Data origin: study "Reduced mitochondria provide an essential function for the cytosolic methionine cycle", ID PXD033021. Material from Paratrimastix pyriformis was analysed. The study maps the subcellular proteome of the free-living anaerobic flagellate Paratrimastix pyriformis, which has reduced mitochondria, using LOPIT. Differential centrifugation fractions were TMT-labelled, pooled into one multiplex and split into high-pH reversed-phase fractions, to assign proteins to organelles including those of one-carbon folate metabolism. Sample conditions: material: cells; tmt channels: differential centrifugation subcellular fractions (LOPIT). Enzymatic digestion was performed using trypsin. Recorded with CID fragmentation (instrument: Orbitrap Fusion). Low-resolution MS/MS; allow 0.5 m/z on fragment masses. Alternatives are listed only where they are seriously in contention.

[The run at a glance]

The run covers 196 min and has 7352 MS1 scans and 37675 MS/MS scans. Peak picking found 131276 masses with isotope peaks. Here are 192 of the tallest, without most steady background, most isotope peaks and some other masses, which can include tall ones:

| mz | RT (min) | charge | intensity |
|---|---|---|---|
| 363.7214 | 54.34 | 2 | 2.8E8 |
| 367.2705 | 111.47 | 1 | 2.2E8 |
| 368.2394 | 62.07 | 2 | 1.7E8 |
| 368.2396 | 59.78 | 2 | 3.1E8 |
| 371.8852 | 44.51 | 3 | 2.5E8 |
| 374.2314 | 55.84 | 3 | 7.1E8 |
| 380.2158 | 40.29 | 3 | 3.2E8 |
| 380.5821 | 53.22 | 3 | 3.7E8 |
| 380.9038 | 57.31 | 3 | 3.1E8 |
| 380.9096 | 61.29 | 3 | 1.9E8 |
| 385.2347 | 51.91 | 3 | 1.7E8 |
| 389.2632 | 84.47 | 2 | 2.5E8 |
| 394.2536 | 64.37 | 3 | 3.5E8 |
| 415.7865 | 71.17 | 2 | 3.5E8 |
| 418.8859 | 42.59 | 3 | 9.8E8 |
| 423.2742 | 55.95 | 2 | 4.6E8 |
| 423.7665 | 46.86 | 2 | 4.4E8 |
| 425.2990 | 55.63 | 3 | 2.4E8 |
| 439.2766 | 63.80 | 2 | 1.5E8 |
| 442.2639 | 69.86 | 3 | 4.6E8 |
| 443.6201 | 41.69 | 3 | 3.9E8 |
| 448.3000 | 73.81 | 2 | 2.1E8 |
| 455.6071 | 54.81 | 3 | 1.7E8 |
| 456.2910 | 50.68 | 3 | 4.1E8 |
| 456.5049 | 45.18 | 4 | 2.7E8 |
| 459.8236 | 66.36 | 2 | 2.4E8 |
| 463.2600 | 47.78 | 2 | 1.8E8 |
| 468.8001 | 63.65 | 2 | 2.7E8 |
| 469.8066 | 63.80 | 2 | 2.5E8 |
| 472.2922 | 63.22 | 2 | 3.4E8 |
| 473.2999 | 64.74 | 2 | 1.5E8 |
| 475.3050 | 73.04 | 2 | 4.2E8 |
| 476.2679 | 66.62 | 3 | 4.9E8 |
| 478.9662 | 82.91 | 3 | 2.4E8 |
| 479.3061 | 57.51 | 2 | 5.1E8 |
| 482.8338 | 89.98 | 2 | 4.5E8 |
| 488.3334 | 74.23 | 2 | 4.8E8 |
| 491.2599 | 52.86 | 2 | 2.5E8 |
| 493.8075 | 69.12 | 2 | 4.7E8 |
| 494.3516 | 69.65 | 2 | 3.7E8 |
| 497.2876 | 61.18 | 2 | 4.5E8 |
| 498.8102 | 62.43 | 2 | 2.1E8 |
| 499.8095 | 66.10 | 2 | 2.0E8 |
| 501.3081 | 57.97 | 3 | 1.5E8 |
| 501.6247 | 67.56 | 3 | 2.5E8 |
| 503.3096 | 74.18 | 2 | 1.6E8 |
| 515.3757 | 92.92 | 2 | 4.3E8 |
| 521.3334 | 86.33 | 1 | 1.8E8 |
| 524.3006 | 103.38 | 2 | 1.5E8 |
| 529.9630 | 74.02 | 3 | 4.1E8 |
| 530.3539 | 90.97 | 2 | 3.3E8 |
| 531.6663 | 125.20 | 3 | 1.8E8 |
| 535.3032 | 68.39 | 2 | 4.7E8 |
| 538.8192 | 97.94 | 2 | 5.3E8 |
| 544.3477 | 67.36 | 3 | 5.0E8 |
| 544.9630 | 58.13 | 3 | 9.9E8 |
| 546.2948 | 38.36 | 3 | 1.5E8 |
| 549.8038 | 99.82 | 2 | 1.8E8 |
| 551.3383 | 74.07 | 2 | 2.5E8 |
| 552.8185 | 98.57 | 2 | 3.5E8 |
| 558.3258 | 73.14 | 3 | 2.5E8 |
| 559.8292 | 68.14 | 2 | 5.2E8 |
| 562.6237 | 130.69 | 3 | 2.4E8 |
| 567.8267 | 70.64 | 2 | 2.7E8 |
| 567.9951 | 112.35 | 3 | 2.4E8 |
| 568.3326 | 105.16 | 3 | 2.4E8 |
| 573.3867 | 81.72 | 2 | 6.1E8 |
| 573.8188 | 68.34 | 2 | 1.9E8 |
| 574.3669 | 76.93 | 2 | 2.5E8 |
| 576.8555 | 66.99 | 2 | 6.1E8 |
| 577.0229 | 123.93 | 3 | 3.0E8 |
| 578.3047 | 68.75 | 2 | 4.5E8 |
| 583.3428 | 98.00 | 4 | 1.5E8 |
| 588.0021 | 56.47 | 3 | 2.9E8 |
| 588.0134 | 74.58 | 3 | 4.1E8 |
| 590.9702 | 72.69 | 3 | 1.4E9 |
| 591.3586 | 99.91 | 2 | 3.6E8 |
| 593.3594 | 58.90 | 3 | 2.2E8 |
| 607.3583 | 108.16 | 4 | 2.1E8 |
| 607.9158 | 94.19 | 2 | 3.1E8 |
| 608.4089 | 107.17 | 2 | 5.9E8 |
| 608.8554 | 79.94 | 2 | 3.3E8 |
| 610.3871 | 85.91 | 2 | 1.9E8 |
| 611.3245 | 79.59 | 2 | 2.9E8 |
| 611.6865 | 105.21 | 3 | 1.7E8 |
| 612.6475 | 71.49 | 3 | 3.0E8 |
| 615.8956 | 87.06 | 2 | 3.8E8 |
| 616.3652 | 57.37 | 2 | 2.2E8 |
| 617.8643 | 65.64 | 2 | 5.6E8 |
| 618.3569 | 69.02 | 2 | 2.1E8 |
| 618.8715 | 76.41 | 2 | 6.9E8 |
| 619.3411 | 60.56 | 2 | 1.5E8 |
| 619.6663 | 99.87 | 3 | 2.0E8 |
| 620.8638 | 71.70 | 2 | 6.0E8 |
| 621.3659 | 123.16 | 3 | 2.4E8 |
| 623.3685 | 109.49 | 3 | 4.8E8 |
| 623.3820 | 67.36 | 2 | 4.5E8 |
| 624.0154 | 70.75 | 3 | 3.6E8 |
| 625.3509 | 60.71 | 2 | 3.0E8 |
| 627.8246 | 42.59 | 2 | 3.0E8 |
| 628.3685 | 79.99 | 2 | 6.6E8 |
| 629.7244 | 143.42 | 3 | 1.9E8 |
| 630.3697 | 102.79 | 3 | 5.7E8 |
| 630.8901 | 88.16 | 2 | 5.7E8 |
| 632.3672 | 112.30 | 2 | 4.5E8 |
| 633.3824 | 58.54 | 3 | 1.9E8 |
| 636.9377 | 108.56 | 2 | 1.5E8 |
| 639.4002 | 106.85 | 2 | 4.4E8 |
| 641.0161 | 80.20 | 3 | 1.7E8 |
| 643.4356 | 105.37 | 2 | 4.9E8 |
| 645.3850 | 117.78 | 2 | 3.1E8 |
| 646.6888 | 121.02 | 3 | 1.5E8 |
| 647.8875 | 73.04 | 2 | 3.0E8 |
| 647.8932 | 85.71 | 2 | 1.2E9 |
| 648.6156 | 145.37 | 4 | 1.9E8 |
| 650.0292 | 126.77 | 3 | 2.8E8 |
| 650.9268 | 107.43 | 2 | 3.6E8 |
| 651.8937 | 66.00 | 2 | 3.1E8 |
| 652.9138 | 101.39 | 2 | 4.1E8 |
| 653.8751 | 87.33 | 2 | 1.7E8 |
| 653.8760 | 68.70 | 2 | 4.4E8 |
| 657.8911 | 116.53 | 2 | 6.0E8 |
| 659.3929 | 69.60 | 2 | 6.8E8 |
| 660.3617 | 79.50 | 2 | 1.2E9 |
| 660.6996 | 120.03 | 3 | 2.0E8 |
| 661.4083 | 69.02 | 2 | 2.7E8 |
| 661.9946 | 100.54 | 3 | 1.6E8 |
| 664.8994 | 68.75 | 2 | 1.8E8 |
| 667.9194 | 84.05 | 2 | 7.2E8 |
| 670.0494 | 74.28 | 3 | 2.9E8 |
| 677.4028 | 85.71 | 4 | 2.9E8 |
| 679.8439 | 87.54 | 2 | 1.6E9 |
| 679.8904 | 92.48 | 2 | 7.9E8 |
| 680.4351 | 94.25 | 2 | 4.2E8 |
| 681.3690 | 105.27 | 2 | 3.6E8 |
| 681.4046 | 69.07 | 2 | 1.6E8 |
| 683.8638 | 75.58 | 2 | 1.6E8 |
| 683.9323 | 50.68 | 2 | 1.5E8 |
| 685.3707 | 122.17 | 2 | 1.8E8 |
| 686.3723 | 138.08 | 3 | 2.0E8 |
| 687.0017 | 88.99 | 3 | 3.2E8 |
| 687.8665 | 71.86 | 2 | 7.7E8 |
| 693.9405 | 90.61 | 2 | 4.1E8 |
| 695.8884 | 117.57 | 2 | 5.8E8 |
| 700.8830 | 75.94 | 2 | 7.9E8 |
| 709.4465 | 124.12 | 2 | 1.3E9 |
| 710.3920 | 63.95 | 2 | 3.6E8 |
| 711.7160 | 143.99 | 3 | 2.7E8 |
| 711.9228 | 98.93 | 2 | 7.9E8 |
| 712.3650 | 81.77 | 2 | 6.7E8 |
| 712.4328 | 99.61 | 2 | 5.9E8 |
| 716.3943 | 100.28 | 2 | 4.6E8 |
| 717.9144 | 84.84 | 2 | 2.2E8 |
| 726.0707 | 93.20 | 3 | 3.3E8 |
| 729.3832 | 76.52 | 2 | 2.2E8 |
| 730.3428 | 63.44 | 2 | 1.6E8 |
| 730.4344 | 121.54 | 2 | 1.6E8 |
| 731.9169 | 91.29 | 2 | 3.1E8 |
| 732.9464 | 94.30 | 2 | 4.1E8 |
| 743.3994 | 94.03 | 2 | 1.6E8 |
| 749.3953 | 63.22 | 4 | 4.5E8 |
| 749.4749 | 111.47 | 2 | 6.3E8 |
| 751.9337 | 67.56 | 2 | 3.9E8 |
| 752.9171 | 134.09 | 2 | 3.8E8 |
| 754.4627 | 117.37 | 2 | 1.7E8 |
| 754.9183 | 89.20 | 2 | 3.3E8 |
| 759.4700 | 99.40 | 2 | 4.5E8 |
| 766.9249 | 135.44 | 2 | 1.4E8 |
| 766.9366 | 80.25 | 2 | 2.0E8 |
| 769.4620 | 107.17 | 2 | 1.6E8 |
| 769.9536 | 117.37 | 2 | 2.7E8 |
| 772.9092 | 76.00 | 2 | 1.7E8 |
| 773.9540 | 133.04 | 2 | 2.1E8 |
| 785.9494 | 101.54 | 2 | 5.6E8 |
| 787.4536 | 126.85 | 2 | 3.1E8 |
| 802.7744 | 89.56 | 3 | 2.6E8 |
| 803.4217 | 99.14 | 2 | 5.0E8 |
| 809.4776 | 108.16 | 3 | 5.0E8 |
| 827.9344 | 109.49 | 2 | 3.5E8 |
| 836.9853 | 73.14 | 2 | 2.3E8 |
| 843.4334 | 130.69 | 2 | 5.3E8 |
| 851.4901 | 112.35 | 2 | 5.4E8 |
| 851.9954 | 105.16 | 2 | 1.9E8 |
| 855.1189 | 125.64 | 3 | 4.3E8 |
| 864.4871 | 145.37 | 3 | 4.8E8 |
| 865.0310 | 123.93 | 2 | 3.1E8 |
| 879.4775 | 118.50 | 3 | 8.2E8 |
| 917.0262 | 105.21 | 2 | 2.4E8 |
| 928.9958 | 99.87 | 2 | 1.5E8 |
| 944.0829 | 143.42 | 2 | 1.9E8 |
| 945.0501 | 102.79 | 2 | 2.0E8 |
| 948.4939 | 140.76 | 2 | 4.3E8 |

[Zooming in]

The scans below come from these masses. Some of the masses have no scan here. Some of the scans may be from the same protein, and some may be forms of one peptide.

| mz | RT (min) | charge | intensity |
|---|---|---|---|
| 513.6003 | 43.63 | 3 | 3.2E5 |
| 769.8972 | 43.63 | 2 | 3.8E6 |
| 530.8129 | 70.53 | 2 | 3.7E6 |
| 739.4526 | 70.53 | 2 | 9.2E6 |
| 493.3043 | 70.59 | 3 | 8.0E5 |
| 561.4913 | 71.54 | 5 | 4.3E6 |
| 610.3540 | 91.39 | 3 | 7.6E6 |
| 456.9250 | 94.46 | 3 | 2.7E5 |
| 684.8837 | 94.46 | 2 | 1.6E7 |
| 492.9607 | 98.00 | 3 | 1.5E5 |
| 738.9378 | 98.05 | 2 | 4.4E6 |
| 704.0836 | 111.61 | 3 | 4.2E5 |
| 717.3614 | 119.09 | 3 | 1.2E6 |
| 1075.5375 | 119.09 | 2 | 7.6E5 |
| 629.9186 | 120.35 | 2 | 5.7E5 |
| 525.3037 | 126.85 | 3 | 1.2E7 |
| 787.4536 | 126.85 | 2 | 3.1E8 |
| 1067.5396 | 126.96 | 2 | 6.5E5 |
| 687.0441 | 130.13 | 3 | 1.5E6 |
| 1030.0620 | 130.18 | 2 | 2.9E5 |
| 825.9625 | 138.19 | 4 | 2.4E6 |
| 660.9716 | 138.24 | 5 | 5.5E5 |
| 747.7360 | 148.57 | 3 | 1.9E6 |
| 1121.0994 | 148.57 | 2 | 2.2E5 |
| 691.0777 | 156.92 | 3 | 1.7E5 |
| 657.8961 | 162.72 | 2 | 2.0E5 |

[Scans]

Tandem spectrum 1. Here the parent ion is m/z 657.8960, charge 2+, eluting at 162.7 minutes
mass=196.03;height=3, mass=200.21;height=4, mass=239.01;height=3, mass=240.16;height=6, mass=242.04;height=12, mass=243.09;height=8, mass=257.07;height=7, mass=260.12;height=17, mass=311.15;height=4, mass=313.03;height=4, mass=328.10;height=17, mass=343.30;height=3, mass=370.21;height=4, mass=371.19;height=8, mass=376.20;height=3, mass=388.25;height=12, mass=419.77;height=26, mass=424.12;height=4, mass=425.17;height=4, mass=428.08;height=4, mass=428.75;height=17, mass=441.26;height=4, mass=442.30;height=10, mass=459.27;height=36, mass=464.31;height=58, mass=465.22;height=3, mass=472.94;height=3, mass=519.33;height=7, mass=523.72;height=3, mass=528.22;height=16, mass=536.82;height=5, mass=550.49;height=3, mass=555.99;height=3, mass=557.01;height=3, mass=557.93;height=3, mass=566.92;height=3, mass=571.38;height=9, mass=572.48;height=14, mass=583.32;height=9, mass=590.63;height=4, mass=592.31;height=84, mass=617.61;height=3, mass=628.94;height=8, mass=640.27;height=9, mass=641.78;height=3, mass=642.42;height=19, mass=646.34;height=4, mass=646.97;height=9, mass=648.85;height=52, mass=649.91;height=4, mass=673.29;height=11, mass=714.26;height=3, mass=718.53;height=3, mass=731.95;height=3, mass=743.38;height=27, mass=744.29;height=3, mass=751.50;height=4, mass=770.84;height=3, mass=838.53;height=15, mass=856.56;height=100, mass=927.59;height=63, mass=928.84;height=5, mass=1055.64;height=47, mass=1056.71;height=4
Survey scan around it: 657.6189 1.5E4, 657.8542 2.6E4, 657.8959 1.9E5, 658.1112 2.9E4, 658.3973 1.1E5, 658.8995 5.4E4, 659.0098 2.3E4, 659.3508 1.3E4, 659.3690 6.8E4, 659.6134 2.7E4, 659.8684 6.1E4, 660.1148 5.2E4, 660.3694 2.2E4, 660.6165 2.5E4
First choice: (tmt)-IDIATIAQQL - firm
Source protein: Eukaryotic translation initiation factor 3 subunit E (PAPYR_4895, A0ABQ8UM88)
Ions assigned: 260.12 y2, 343.30 b1, 370.21 y3-H2O, 371.19 y3-NH3, 388.25 y3, 442.30 y4-NH3, 459.27 y4, 571.38 b3, 572.48 y5, 642.42 b4, 648.85 parent-H2O 2+, 673.29 y6, 743.38 b5, 744.29 b5 13C, 838.53 b6-H2O, 856.56 b6, 927.59 b7, 1055.64 b8, 1056.71 b8 13C

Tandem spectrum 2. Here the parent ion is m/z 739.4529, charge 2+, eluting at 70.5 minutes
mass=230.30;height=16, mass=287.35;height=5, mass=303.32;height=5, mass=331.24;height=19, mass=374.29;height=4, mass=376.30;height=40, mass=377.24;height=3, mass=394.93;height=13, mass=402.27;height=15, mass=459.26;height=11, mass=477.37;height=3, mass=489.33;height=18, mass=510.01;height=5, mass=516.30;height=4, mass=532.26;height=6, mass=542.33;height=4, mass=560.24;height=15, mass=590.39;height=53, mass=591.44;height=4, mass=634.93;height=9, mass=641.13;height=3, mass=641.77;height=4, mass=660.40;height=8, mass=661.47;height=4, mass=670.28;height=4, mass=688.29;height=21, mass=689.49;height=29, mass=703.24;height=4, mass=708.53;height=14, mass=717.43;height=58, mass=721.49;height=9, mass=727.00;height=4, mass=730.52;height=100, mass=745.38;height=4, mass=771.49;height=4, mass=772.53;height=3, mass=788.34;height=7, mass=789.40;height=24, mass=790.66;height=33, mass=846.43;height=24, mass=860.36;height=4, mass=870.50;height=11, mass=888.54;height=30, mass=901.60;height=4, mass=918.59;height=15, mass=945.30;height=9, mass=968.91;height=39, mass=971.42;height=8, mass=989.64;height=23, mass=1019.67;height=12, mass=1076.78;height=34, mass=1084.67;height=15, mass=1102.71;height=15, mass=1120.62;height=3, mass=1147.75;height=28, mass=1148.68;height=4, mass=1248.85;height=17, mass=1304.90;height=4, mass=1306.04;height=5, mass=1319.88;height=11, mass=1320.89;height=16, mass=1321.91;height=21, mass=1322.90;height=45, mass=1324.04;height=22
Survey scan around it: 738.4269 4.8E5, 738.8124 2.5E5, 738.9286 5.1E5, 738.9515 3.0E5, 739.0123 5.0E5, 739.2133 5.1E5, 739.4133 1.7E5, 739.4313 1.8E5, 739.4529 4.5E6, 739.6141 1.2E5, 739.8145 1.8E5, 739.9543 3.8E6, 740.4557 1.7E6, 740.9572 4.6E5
First choice: (tmt)-TAGTQTVTLK(tmt) - firm
Source protein: Duf1000 Domain of Thioredoxin-Li 1 (PAPYR_4076, A0ABQ8UNG1)
Ions assigned: 303.32 a1, 331.24 b1, 374.29 a2, 376.30 y1, 377.24 y1 13C, 402.27 b2, 459.26 b3, 489.33 y2, 532.26 a4, 542.33 b4-H2O, 560.24 b4, 590.39 y3, 591.44 y3 13C, 660.40 a5, 670.28 b5-H2O, 688.29 b5, 689.49 y4, 730.52 parent-H2O 2+, 771.49 b6-H2O, 789.40 b6, 790.66 y5, 870.50 b7-H2O, 888.54 b7, 901.60 y6-NH3, 918.59 y6, 971.42 b8-H2O, 989.64 b8, 1019.67 y7, 1076.78 y8, 1084.67 b9-H2O, 1102.71 b9, 1147.75 y9, 1148.68 y9 13C

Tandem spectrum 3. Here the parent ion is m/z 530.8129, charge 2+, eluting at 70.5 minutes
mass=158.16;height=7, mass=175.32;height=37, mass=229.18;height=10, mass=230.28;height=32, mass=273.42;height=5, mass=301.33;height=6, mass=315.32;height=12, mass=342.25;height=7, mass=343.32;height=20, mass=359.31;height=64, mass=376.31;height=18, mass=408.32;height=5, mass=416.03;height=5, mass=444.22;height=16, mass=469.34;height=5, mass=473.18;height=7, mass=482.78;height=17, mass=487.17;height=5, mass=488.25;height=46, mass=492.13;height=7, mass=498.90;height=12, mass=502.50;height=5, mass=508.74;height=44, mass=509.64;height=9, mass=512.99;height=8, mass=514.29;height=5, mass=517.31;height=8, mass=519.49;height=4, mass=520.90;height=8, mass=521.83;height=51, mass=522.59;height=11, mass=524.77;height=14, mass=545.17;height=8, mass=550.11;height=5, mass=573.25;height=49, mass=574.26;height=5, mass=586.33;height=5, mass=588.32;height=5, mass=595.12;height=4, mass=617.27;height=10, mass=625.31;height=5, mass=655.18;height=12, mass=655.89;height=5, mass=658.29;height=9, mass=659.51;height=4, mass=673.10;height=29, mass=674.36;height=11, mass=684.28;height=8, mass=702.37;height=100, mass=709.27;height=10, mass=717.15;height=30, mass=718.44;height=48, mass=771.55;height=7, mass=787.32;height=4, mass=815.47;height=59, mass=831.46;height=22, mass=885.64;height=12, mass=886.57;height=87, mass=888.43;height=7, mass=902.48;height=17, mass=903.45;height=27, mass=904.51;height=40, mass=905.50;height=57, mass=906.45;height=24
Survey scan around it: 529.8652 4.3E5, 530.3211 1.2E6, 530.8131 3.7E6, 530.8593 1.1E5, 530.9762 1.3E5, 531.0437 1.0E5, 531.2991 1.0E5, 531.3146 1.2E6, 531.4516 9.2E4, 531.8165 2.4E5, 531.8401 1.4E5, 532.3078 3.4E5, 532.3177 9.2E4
First choice: (tmt)-LTEELAR - good
Source protein: Eukaryotic translation initiation factor 3 subunit E (PAPYR_4895, A0ABQ8UM88)
Ions assigned: 158.16 y1-NH3, 175.32 y1, 229.18 y2-NH3, 315.32 a1, 342.25 y3-NH3, 343.32 b1, 359.31 y3, 444.22 b2, 488.25 y4, 521.83 parent-H2O 2+, 573.25 b3, 574.26 b3 13C, 617.27 y5, 702.37 b4, 718.44 y6, 815.47 b5, 886.57 b6

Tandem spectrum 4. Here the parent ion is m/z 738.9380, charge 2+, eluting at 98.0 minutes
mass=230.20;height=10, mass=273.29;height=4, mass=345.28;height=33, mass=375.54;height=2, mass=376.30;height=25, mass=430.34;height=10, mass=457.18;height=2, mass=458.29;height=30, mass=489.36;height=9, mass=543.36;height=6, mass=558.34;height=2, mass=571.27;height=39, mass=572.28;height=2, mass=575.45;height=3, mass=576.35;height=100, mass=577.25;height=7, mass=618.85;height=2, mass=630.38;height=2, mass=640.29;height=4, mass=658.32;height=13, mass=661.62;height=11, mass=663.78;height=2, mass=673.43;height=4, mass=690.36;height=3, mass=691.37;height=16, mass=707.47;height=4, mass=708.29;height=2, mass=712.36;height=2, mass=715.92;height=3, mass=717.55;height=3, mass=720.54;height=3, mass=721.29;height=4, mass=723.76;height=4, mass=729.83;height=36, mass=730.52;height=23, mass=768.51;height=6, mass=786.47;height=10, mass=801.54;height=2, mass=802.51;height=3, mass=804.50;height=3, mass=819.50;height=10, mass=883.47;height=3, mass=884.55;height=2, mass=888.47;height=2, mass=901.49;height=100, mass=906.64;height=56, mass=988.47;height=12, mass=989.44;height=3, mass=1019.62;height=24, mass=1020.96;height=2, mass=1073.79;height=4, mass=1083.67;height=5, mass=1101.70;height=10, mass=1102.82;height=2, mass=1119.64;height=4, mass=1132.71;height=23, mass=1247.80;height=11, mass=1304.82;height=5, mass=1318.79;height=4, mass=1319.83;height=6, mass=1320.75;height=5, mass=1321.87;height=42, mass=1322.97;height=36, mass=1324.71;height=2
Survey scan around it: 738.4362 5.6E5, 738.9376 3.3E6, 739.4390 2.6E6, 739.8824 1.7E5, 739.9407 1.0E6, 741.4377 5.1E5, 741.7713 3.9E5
First choice: (tmt)-DLLSQDSLK(tmt) - firm
Source protein: Eukaryotic translation initiation factor 3 subunit E (PAPYR_4895, A0ABQ8UM88)
Ions assigned: 345.28 b1, 376.30 y1, 430.34 a2, 458.29 b2, 489.36 y2, 543.36 a3, 571.27 b3, 572.28 b3 13C, 576.35 y3, 577.25 y3 13C, 630.38 a4, 658.32 b4, 673.43 y4-H2O, 691.37 y4, 729.83 parent-H2O 2+, 768.51 b5-H2O, 786.47 b5, 801.54 y5-H2O, 802.51 y5-NH3, 819.50 y5, 883.47 b6-H2O, 888.47 y6-H2O, 901.49 b6, 906.64 y6, 988.47 b7, 989.44 b7 13C, 1019.62 y7, 1083.67 b8-H2O, 1101.70 b8, 1102.82 b8 13C, 1132.71 y8

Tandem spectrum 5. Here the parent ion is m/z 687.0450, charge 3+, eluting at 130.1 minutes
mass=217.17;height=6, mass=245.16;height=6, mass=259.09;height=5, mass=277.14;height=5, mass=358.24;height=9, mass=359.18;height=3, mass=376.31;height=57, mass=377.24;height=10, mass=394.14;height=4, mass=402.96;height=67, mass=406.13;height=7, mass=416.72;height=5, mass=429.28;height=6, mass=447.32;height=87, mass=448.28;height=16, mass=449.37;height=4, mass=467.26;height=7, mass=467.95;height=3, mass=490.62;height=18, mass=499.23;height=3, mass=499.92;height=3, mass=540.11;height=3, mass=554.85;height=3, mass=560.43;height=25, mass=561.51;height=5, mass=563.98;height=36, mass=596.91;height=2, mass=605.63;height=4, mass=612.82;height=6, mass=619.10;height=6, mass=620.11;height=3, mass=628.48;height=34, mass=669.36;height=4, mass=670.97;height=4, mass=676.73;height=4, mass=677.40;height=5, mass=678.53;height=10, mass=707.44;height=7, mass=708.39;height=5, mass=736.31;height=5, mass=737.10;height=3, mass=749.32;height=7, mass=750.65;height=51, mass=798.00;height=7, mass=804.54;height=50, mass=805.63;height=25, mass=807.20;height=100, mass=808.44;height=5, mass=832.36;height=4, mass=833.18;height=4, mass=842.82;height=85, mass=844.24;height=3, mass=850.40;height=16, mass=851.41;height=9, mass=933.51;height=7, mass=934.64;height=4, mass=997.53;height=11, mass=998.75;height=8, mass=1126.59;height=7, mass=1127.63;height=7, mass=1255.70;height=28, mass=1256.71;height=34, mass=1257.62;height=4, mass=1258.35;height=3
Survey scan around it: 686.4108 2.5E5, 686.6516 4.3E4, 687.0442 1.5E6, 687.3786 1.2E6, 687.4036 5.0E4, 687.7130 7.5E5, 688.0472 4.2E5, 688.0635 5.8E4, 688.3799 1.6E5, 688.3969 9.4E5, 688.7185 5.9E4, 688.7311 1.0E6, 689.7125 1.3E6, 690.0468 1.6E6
First choice: (tmt)-GVYEATFEEPFLAK(tmt) - firm
Source protein: Eukaryotic translation initiation factor 3 subunit E (PAPYR_4895, A0ABQ8UM88)
Ions assigned: 358.24 a2 or y1-H2O, 376.31 y1, 377.24 y1 13C, 402.96 y5 2+, 429.28 y2-H2O, 447.32 y2, 448.28 y2 13C, 467.26 y6 2+, 490.62 b7-H2O 2+ or b7-NH3 2+, 499.23 b7 2+, 554.85 b8-H2O 2+, 560.43 y3, 561.51 y3 13C, 563.98 b8 2+, 628.48 b9 2+, 678.53 b4, 707.44 y4, 749.32 b5, 750.65 b11 2+, 798.00 b12-H2O 2+, 804.54 y5, 805.63 y5 13C, 807.20 b12 2+, 832.36 b6-H2O, 842.82 b13 2+, 850.40 b6, 851.41 b6 13C, 933.51 y6, 934.64 y6 13C, 997.53 b7, 1126.59 b8, 1255.70 b9

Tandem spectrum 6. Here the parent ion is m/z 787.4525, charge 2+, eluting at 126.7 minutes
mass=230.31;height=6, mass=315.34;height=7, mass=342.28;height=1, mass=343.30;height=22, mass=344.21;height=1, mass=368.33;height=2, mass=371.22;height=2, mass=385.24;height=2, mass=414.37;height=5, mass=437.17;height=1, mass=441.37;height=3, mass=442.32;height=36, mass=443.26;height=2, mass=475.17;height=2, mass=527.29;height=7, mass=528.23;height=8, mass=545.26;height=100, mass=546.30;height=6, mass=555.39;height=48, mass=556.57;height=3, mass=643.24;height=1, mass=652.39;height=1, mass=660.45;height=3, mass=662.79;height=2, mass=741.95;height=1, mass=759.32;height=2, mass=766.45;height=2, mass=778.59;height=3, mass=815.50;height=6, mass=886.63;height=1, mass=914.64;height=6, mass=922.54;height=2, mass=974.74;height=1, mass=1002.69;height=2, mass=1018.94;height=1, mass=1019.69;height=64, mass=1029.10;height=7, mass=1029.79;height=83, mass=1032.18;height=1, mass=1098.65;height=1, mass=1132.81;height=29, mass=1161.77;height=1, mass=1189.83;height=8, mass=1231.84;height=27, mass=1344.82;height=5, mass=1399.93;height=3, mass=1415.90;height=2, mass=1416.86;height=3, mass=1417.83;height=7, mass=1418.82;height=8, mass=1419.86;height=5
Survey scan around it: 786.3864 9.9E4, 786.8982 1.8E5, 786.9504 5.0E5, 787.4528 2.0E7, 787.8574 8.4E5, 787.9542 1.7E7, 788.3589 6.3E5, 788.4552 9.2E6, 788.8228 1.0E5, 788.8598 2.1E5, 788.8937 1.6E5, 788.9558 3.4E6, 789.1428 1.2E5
First choice: (tmt)-LVLPYVDC(cam)PIR - firm
Source protein: Isocitrate dehydrogenase [NADP] (PAPYR_1538, A0ABQ8USP9)
Ions assigned: 315.34 a1, 343.30 b1, 368.33 y3-NH3, 385.24 y3, 414.37 a2, 442.32 b2, 443.26 b2 13C, 528.23 y4-NH3, 545.26 y4, 546.30 y4 13C, 555.39 b3, 556.57 b3 13C, 660.45 y5, 778.59 parent-H2O 2+, 815.50 b5, 914.64 b6, 922.54 y7, 1019.69 y8, 1029.79 b7, 1132.81 y9, 1189.83 b8, 1231.84 y10, 1399.93 b10

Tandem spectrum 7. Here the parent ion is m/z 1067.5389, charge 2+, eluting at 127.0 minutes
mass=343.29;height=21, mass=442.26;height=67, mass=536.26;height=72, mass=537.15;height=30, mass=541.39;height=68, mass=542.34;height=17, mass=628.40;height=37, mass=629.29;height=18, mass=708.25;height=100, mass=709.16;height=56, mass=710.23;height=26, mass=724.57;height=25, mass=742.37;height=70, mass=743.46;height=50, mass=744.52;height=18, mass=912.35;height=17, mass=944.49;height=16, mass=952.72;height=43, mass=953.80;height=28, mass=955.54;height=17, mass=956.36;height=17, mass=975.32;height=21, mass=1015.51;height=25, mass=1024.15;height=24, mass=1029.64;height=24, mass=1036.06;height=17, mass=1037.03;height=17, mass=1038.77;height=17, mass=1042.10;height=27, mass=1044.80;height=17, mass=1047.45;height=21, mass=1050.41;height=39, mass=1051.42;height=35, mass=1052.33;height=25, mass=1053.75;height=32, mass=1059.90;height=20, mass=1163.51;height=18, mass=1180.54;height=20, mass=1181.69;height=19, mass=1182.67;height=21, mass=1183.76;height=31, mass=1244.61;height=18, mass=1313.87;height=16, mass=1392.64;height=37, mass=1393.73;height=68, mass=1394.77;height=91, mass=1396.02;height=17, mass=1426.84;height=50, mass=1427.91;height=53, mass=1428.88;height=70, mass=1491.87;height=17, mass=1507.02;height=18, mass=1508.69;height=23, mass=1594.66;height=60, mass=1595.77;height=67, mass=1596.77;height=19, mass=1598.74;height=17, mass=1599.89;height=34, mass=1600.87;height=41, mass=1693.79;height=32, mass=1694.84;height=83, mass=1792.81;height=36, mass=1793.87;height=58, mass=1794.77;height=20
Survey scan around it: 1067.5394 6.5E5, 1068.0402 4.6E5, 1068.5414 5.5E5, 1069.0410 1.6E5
First choice: (tmt)-IVVSNPIVEMDGDEMTR - firm
Source protein: Isocitrate dehydrogenase [NADP] (PAPYR_1538, A0ABQ8USP9)
Ions assigned: 343.29 b1, 442.26 b2, 536.26 y4, 537.15 y4 13C, 541.39 b3, 628.40 b4, 629.29 b4 13C, 708.25 y6, 709.16 y6 13C, 724.57 b5-H2O, 742.37 b5, 952.72 b7, 953.80 b7 13C, 1392.64 y12, 1426.84 b11, 1427.91 b11 13C, 1598.74 b13

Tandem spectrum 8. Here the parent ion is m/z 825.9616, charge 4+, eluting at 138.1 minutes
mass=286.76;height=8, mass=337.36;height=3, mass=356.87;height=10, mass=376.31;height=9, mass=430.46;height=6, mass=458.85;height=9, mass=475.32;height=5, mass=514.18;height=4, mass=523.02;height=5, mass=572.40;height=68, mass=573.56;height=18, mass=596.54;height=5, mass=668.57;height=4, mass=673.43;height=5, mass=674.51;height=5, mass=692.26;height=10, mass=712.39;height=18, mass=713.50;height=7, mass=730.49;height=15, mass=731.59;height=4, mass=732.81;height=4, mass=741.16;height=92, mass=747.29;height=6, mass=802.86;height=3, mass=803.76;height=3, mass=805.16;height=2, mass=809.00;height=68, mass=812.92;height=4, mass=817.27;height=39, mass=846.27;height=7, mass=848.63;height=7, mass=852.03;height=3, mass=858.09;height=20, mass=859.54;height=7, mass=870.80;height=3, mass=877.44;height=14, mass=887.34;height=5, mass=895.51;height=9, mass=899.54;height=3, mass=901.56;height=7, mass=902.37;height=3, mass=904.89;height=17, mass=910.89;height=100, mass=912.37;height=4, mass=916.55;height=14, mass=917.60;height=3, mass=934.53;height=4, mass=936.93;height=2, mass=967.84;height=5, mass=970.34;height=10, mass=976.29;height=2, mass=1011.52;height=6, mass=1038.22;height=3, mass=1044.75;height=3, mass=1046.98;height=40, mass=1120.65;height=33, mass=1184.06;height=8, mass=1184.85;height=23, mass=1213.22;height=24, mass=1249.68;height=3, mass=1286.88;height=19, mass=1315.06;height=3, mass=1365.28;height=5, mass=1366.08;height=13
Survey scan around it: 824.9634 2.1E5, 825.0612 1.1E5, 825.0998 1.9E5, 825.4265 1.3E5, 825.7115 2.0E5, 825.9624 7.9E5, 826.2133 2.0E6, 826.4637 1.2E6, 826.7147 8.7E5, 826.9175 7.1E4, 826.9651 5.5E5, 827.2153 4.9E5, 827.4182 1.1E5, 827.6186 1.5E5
First choice: (tmt)-VYELNQFK(tmt)PLENSAFQGFGTPVK(tmt) - firm
Source protein: Duf1000 Domain of Thioredoxin-Li 1 (PAPYR_4076, A0ABQ8UNG1)
Ions assigned: 286.76 y3 2+, 337.36 y4 2+, 376.31 y1, 475.32 y2, 572.40 y3, 573.56 y3 13C, 673.43 y4, 712.39 y5-H2O, 730.49 y5, 731.59 y5 13C, 741.16 b8 2+ or y12 2+, 848.63 b5, 859.54 y6-H2O, 877.44 y6, 910.89 y15 2+ or b11 2+, 916.55 y7-H2O, 934.53 y7, 967.84 b12 2+, 1046.98 b14 2+, 1184.06 b16 2+, 1365.28 b20 2+

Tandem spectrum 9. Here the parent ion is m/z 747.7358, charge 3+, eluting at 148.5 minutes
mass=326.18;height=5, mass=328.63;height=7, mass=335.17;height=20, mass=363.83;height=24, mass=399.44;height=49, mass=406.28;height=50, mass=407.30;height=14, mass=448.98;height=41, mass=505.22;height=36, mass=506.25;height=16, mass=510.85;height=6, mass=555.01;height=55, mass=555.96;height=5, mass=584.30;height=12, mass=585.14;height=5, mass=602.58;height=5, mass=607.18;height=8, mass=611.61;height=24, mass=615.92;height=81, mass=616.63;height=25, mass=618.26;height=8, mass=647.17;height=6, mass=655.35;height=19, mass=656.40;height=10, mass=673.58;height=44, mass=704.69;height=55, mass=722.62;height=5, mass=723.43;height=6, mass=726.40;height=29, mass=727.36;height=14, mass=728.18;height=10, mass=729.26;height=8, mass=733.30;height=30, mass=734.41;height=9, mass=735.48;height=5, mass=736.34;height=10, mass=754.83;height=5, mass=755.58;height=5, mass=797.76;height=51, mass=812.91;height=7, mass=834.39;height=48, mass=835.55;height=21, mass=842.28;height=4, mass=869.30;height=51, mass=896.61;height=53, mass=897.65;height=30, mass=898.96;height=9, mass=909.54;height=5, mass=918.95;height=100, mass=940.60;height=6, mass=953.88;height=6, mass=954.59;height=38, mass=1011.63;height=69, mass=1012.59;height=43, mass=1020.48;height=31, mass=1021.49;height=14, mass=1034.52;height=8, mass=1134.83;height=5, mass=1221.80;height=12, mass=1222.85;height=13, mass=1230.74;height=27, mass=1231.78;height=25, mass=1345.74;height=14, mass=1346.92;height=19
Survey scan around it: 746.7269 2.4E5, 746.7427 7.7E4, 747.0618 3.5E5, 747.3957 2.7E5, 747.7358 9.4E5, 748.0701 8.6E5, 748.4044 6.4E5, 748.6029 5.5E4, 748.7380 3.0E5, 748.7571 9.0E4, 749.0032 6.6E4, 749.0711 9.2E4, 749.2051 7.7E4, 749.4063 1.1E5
First choice: (tmt)-PSVAAAAVDPLWTDIVAC(cam)R - firm
Source protein: Duf1000 Domain of Thioredoxin-Li 1 (PAPYR_4076, A0ABQ8UNG1)
Ions assigned: 335.17 y2, 363.83 b6 2+, 406.28 y3, 407.30 y3 13C, 505.22 y4, 506.25 y4 13C, 510.85 y8 2+, 555.01 b10 2+, 584.30 b4, 585.14 b4 13C, 602.58 b11-H2O 2+, 611.61 b11 2+, 615.92 y10 2+, 618.26 y5, 655.35 b5, 656.40 b5 13C, 673.58 y11 2+, 704.69 b12 2+, 726.40 b6, 727.36 b6 13C, 733.30 y6, 734.41 y6 13C, 754.83 b13 2+, 834.39 y7, 835.55 y7 13C, 869.30 b15 2+, 896.61 b8, 897.65 b8 13C, 909.54 b16-H2O 2+, 918.95 b16 2+, 1011.63 b9, 1012.59 b9 13C, 1020.48 y8, 1021.49 y8 13C, 1034.52 b18 2+, 1221.80 b11, 1230.74 y10, 1231.78 y10 13C, 1345.74 y11

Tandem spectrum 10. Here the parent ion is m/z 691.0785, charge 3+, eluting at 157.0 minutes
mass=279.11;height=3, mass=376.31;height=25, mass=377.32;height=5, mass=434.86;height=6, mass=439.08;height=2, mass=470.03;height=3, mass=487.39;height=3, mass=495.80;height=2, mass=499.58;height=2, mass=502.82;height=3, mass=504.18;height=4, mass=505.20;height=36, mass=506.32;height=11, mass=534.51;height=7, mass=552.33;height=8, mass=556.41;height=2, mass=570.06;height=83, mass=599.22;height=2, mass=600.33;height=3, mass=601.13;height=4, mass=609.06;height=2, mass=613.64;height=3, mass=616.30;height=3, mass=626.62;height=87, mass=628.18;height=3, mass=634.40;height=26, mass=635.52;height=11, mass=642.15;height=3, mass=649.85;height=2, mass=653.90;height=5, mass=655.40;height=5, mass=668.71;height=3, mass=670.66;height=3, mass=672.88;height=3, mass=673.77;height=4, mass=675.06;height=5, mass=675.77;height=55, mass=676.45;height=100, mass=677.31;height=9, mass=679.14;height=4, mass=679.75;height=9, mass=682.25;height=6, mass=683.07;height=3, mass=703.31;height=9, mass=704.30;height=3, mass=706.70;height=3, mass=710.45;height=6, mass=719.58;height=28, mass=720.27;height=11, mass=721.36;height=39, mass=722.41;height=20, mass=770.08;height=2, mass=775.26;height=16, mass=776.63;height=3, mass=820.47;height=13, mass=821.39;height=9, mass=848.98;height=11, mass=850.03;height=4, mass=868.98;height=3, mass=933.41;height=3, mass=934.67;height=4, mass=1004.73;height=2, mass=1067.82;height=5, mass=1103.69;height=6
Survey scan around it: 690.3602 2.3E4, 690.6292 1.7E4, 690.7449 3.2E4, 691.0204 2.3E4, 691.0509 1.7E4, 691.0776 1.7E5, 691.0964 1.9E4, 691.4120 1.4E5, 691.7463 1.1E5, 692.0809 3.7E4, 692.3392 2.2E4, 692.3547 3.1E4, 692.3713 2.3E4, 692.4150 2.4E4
First choice: (tmt)-LAAALQAAQALVSEEK(tmt) - firm
Source protein: Eukaryotic translation initiation factor 3 subunit E (PAPYR_4895, A0ABQ8UM88)
Ions assigned: 376.31 y1, 377.32 y1 13C, 487.39 y2-H2O, 502.82 y7 2+, 505.20 y2, 506.32 y2 13C, 556.41 b4, 570.06 b10 2+, 626.62 b11 2+, 634.40 y3, 635.52 y3 13C, 675.77 b12 2+, 703.31 y4-H2O, 704.30 y4-H2O 13C, 719.58 b13 2+, 721.36 y4, 722.41 y4 13C, 820.47 y5, 821.39 y5 13C, 1004.73 y7

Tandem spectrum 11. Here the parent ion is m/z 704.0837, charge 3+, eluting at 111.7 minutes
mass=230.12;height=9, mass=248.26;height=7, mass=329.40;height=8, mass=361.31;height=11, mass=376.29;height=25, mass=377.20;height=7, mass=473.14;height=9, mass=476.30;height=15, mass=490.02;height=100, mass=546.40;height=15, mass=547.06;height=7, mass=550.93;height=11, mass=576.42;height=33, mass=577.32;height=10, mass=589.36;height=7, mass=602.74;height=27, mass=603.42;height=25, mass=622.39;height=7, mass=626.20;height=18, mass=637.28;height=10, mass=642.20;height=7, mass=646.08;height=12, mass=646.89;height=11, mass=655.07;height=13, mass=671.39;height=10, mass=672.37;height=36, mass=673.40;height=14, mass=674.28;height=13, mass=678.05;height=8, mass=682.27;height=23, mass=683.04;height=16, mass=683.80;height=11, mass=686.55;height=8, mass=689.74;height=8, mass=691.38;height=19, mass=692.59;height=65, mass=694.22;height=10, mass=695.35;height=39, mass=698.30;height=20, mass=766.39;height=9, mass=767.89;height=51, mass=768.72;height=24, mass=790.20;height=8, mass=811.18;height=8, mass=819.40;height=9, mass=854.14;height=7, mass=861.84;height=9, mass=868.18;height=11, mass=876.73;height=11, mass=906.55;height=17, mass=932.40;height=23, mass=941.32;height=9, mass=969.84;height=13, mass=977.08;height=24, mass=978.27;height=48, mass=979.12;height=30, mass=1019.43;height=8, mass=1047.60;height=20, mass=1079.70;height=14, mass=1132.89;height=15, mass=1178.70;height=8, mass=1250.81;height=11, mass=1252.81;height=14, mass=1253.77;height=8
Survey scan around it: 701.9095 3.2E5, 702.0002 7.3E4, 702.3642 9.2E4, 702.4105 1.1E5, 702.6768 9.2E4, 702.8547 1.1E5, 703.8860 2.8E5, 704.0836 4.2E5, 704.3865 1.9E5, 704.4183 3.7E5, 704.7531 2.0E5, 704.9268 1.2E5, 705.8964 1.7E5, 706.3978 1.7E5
Compared with scan 4, this peptide measures about 633.37 Da heavier. Shared peaks include that scan's y1, y3, y4, y5 and y6.
First choice: (tmt)-EFK(tmt)DLLSQDSLK(tmt) - firm
Source protein: Eukaryotic translation initiation factor 3 subunit E (PAPYR_4895, A0ABQ8UM88)
Ions assigned: 376.29 y1, 377.20 y1 13C, 490.02 b4 2+, 546.40 b5 2+, 576.42 y3, 577.32 y3 13C, 691.38 y4, 698.30 parent-H2O 3+, 767.89 b9 2+, 819.40 y5, 868.18 b11 2+, 876.73 y11 2+, 906.55 y6

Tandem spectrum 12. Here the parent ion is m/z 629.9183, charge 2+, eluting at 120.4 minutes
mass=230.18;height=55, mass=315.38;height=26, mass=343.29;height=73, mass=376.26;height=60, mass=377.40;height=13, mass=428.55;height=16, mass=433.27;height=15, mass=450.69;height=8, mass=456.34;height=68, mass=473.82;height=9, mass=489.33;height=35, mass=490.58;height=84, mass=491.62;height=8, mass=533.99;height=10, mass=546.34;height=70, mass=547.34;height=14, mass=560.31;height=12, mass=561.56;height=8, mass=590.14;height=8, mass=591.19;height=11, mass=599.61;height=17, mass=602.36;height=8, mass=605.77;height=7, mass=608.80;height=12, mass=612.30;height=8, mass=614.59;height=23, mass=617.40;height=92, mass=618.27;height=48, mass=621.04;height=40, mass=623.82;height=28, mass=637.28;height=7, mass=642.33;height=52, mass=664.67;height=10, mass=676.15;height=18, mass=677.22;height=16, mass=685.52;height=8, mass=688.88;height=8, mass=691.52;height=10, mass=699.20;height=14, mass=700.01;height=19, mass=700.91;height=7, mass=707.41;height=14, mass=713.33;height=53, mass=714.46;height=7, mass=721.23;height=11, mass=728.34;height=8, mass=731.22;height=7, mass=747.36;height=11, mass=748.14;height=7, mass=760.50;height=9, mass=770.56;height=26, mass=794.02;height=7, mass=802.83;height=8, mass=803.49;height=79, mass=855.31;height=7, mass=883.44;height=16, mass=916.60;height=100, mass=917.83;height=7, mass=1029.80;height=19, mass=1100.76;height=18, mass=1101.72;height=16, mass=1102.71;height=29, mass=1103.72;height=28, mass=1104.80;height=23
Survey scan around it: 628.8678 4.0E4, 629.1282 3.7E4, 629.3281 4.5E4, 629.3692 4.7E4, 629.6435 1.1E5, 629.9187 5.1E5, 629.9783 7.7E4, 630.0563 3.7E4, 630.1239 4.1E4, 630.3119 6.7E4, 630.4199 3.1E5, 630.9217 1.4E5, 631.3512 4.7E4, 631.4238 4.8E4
First choice: (tmt)-ILWAGIK(tmt) - firm
Source protein: Isocitrate dehydrogenase [NADP] (PAPYR_1538, A0ABQ8USP9)
Ions assigned: 315.38 a1, 343.29 b1, 376.26 y1, 377.40 y1 13C, 456.34 b2, 489.33 y2, 546.34 y3, 547.34 y3 13C, 617.40 y4, 618.27 y4 13C, 621.04 parent-H2O 2+, 642.33 b3, 713.33 b4, 714.46 b4 13C, 770.56 b5, 803.49 y5, 883.44 b6, 916.60 y6

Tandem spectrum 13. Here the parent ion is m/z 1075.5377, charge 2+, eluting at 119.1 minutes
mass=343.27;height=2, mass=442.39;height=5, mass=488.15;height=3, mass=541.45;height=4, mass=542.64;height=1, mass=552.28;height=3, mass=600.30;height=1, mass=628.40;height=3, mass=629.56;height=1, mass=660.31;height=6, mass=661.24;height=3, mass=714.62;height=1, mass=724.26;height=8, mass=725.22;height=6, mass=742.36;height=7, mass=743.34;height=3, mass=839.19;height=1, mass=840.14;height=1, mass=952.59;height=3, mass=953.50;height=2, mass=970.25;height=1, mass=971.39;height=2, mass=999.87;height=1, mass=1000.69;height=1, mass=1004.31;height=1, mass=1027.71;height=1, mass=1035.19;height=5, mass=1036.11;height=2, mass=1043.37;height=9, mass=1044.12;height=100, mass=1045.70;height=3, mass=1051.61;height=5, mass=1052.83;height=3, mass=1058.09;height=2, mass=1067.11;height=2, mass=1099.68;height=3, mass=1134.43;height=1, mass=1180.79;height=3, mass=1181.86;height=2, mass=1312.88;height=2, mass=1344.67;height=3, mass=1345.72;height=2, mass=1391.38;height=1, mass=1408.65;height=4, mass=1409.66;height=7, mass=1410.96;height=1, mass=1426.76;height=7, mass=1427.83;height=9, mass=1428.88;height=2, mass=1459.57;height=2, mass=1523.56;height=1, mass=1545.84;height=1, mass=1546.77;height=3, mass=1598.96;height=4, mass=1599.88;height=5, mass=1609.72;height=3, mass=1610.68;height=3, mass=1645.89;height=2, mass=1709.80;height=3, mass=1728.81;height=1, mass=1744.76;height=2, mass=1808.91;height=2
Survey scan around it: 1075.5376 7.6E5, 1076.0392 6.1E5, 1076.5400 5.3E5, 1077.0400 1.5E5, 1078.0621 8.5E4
Compared with scan 7, the neutral mass is about 16.00 Da heavier. Shared peaks include scan 7's b1, b2, b3, b4, b5, b7, b11 and b13. Shifted by that mass: that scan's y4 to 552.28, y6 to 724.26, y12 to 1408.65.
First choice: (tmt)-IVVSNPIVEMDGDEM(ox)TR - firm
Source protein: Isocitrate dehydrogenase [NADP] (PAPYR_1538, A0ABQ8USP9)
Ions assigned: 343.27 b1, 442.39 b2, 541.45 b3, 542.64 b3 13C, 552.28 y4, 628.40 b4, 629.56 b4 13C, 724.26 y6, 742.36 b5, 743.34 b5 13C, 952.59 b7, 953.50 b7 13C, 1051.61 b8, 1180.79 b9, 1408.65 y12, 1409.66 b11-NH3, 1426.76 b11, 1598.96 b13, 1609.72 y14, 1610.68 y14 13C, 1709.80 b14-H2O

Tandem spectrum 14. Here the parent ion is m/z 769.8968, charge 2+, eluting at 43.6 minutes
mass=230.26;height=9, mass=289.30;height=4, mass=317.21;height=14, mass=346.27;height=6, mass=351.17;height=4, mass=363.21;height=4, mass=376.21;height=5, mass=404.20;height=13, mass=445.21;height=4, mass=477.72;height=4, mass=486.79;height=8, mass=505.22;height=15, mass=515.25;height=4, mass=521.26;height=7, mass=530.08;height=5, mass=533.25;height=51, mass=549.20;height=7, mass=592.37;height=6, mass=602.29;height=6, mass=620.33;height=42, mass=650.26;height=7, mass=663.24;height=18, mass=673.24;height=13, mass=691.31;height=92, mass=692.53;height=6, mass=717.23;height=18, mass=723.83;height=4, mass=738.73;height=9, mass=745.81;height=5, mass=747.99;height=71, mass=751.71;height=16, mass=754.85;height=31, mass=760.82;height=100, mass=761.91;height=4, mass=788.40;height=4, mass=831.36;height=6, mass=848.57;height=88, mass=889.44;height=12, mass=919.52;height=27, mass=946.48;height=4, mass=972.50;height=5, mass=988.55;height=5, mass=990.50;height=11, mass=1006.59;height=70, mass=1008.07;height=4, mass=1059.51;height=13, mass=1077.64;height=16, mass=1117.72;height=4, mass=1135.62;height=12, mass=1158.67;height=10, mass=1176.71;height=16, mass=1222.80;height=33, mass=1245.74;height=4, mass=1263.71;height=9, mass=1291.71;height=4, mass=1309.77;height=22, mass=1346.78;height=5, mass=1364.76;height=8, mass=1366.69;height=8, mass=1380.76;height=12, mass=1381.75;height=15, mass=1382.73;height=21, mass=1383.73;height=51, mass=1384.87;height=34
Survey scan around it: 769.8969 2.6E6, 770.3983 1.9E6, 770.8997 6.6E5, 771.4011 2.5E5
First choice: (tmt)-SSESAPTTSVSTR - firm
Source protein: Duf1000 Domain of Thioredoxin-Li 1 (PAPYR_4076, A0ABQ8UNG1)
Ions assigned: 289.30 a1, 317.21 b1, 346.27 y3-NH3, 363.21 y3, 404.20 b2, 445.21 y4-NH3, 505.22 a3, 515.25 b3-H2O, 533.25 b3, 549.20 y5, 592.37 a4, 602.29 b4-H2O, 620.33 b4, 650.26 y6, 663.24 a5, 673.24 b5-H2O, 691.31 b5, 751.71 y7, 760.82 parent-H2O 2+, 788.40 b6, 831.36 y8-NH3, 848.57 y8, 889.44 b7, 919.52 y9, 972.50 b8-H2O, 988.55 y10-H2O, 990.50 b8, 1006.59 y10, 1059.51 b9-H2O, 1077.64 b9, 1117.72 y11-H2O, 1135.62 y11, 1158.67 b10-H2O, 1176.71 b10, 1222.80 y12, 1245.74 b11-H2O, 1263.71 b11, 1346.78 b12-H2O, 1364.76 b12

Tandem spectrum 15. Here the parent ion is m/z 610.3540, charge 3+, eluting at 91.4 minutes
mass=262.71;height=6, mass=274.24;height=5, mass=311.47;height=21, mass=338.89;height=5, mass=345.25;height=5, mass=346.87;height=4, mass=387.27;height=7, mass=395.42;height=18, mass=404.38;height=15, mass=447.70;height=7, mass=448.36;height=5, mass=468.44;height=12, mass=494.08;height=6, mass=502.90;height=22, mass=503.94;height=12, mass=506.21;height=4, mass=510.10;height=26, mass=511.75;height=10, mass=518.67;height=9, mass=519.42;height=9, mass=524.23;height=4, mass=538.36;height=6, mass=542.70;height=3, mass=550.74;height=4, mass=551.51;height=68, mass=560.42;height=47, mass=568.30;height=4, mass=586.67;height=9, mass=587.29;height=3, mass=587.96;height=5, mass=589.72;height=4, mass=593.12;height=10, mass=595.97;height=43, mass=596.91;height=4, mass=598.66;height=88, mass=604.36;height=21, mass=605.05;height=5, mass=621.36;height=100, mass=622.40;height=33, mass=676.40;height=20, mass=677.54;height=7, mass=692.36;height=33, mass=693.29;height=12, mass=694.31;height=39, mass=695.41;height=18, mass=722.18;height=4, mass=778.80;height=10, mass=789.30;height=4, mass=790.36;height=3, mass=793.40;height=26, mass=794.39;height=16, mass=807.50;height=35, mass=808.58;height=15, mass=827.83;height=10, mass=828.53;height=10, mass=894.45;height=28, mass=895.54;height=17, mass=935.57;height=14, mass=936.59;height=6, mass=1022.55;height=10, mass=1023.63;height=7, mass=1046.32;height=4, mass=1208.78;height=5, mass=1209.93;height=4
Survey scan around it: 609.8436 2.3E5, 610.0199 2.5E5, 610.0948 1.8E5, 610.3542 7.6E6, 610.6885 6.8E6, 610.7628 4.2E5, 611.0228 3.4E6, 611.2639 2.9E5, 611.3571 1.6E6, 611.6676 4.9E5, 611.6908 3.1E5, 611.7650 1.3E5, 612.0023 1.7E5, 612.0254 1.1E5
First choice: (tmt)-YLSTIQTTAPHLVR - firm
Source protein: Eukaryotic translation initiation factor 3 subunit E (PAPYR_4895, A0ABQ8UM88)
Ions assigned: 262.71 y4 2+, 274.24 y2, 346.87 y6 2+, 387.27 y3, 404.38 b5 2+, 447.70 y8 2+, 468.44 b6 2+, 502.90 y9-H2O 2+, 511.75 y9 2+, 518.67 b7 2+, 524.23 y4, 560.42 b8-H2O 2+, 568.30 y10 2+, 595.97 b9-H2O 2+, 621.36 y5, 622.40 y5 13C, 676.40 b4-H2O, 677.54 b4-H2O 13C, 692.36 y6, 693.29 y6 13C, 694.31 b4, 695.41 b4 13C, 778.80 b12 2+, 793.40 y7, 794.39 y7 13C, 807.50 b5, 808.58 b5 13C, 827.83 b13 2+, 894.45 y8, 895.54 y8 13C, 935.57 b6, 936.59 b6 13C, 1022.55 y9, 1023.63 y9 13C

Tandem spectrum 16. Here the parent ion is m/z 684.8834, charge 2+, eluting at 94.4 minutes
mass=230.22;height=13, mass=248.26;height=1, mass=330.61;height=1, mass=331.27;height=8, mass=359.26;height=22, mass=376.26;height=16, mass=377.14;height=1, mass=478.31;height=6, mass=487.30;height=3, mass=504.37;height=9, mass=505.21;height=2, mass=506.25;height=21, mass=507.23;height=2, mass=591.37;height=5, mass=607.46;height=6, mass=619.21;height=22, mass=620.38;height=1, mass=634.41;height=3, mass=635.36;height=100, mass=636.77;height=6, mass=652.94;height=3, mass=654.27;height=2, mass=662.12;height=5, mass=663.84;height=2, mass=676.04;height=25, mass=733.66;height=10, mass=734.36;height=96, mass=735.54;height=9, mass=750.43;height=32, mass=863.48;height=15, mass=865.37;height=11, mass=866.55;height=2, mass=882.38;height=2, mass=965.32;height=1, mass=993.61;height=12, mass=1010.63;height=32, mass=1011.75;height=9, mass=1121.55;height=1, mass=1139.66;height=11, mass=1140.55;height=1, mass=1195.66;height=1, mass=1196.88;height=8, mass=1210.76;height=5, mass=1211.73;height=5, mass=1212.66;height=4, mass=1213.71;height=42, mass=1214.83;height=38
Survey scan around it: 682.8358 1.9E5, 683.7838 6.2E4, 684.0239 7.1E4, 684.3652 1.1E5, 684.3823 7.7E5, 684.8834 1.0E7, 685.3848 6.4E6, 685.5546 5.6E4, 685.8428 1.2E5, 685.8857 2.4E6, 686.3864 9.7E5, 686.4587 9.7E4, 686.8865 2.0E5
First choice: (tmt)-EFIDMQK(tmt) - firm
Source protein: Eukaryotic translation initiation factor 3 subunit E (PAPYR_4895, A0ABQ8UM88)
Ions assigned: 331.27 a1, 359.26 b1 or y1-NH3, 376.26 y1, 377.14 y1 13C, 478.31 a2, 487.30 y2-NH3, 504.37 y2, 505.21 y2 13C, 506.25 b2, 507.23 b2 13C, 591.37 a3, 619.21 b3, 620.38 b3 13C, 635.36 y3, 676.04 parent-H2O 2+, 734.36 b4, 735.54 b4 13C, 750.43 y4, 863.48 y5, 865.37 b5, 866.55 b5 13C, 993.61 b6 or y6-NH3, 1010.63 y6, 1011.75 y6 13C

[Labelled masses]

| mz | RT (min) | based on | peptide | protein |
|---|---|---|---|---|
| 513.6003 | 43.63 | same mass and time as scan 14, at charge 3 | (tmt)-SSESAPTTSVSTR | Duf1000 Domain of Thioredoxin-Li 1 (A0ABQ8UNG1) |
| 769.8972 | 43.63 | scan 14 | (tmt)-SSESAPTTSVSTR | Duf1000 Domain of Thioredoxin-Li 1 (A0ABQ8UNG1) |
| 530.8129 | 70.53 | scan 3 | (tmt)-LTEELAR | Eukaryotic translation initiation factor 3 subunit E (A0ABQ8UM88) |
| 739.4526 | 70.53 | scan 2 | (tmt)-TAGTQTVTLK(tmt) | Duf1000 Domain of Thioredoxin-Li 1 (A0ABQ8UNG1) |
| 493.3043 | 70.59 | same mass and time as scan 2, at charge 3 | (tmt)-TAGTQTVTLK(tmt) | Duf1000 Domain of Thioredoxin-Li 1 (A0ABQ8UNG1) |
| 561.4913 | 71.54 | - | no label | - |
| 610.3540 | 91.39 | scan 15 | (tmt)-YLSTIQTTAPHLVR | Eukaryotic translation initiation factor 3 subunit E (A0ABQ8UM88) |
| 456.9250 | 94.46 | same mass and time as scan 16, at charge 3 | (tmt)-EFIDMQK(tmt) | Eukaryotic translation initiation factor 3 subunit E (A0ABQ8UM88) |
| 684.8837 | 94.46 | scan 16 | (tmt)-EFIDMQK(tmt) | Eukaryotic translation initiation factor 3 subunit E (A0ABQ8UM88) |
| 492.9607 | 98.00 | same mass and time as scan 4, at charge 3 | (tmt)-DLLSQDSLK(tmt) | Eukaryotic translation initiation factor 3 subunit E (A0ABQ8UM88) |
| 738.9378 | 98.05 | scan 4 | (tmt)-DLLSQDSLK(tmt) | Eukaryotic translation initiation factor 3 subunit E (A0ABQ8UM88) |
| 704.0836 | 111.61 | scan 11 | (tmt)-EFK(tmt)DLLSQDSLK(tmt) | Eukaryotic translation initiation factor 3 subunit E (A0ABQ8UM88) |
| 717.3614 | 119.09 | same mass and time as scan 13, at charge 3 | (tmt)-IVVSNPIVEMDGDEM(ox)TR | Isocitrate dehydrogenase [NADP] (A0ABQ8USP9) |
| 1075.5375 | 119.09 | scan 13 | (tmt)-IVVSNPIVEMDGDEM(ox)TR | Isocitrate dehydrogenase [NADP] (A0ABQ8USP9) |
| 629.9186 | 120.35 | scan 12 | (tmt)-ILWAGIK(tmt) | Isocitrate dehydrogenase [NADP] (A0ABQ8USP9) |
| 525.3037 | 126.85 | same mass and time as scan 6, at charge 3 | (tmt)-LVLPYVDC(cam)PIR | Isocitrate dehydrogenase [NADP] (A0ABQ8USP9) |
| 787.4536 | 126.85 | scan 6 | (tmt)-LVLPYVDC(cam)PIR | Isocitrate dehydrogenase [NADP] (A0ABQ8USP9) |
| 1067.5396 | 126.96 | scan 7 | (tmt)-IVVSNPIVEMDGDEMTR | Isocitrate dehydrogenase [NADP] (A0ABQ8USP9) |
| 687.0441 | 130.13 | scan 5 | (tmt)-GVYEATFEEPFLAK(tmt) | Eukaryotic translation initiation factor 3 subunit E (A0ABQ8UM88) |
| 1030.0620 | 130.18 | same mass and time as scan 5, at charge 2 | (tmt)-GVYEATFEEPFLAK(tmt) | Eukaryotic translation initiation factor 3 subunit E (A0ABQ8UM88) |
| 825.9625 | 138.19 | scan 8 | (tmt)-VYELNQFK(tmt)PLENSAFQGFGTPVK(tmt) | Duf1000 Domain of Thioredoxin-Li 1 (A0ABQ8UNG1) |
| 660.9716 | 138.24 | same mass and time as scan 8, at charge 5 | (tmt)-VYELNQFK(tmt)PLENSAFQGFGTPVK(tmt) | Duf1000 Domain of Thioredoxin-Li 1 (A0ABQ8UNG1) |
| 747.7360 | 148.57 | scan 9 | (tmt)-PSVAAAAVDPLWTDIVAC(cam)R | Duf1000 Domain of Thioredoxin-Li 1 (A0ABQ8UNG1) |
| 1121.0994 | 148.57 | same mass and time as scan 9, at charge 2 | (tmt)-PSVAAAAVDPLWTDIVAC(cam)R | Duf1000 Domain of Thioredoxin-Li 1 (A0ABQ8UNG1) |
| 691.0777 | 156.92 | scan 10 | (tmt)-LAAALQAAQALVSEEK(tmt) | Eukaryotic translation initiation factor 3 subunit E (A0ABQ8UM88) |
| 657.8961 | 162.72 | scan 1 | (tmt)-IDIATIAQQL | Eukaryotic translation initiation factor 3 subunit E (A0ABQ8UM88) |

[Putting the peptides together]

- Scans 1, 3, 4, 5, 10, 11, 15 and 16: 8 peptides of Eukaryotic translation initiation factor 3 subunit E (PAPYR_4895, A0ABQ8UM88). These scans cover residues 91-102, 179-194, 224-230, 275-288, 382-391, 690-703 and 732-738 of its 1235 residues.
- Scans 2, 8, 9 and 14: 4 peptides of Duf1000 Domain of Thioredoxin-Li 1 (PAPYR_4076, A0ABQ8UNG1). These scans cover residues 140-162, 552-564, 607-625 and 862-871 of its 920 residues.
- Scans 6, 7, 12 and 13: 3 peptides of Isocitrate dehydrogenase [NADP] (PAPYR_1538, A0ABQ8USP9). These scans cover residues 6-29 and 32-42 of its 415 residues.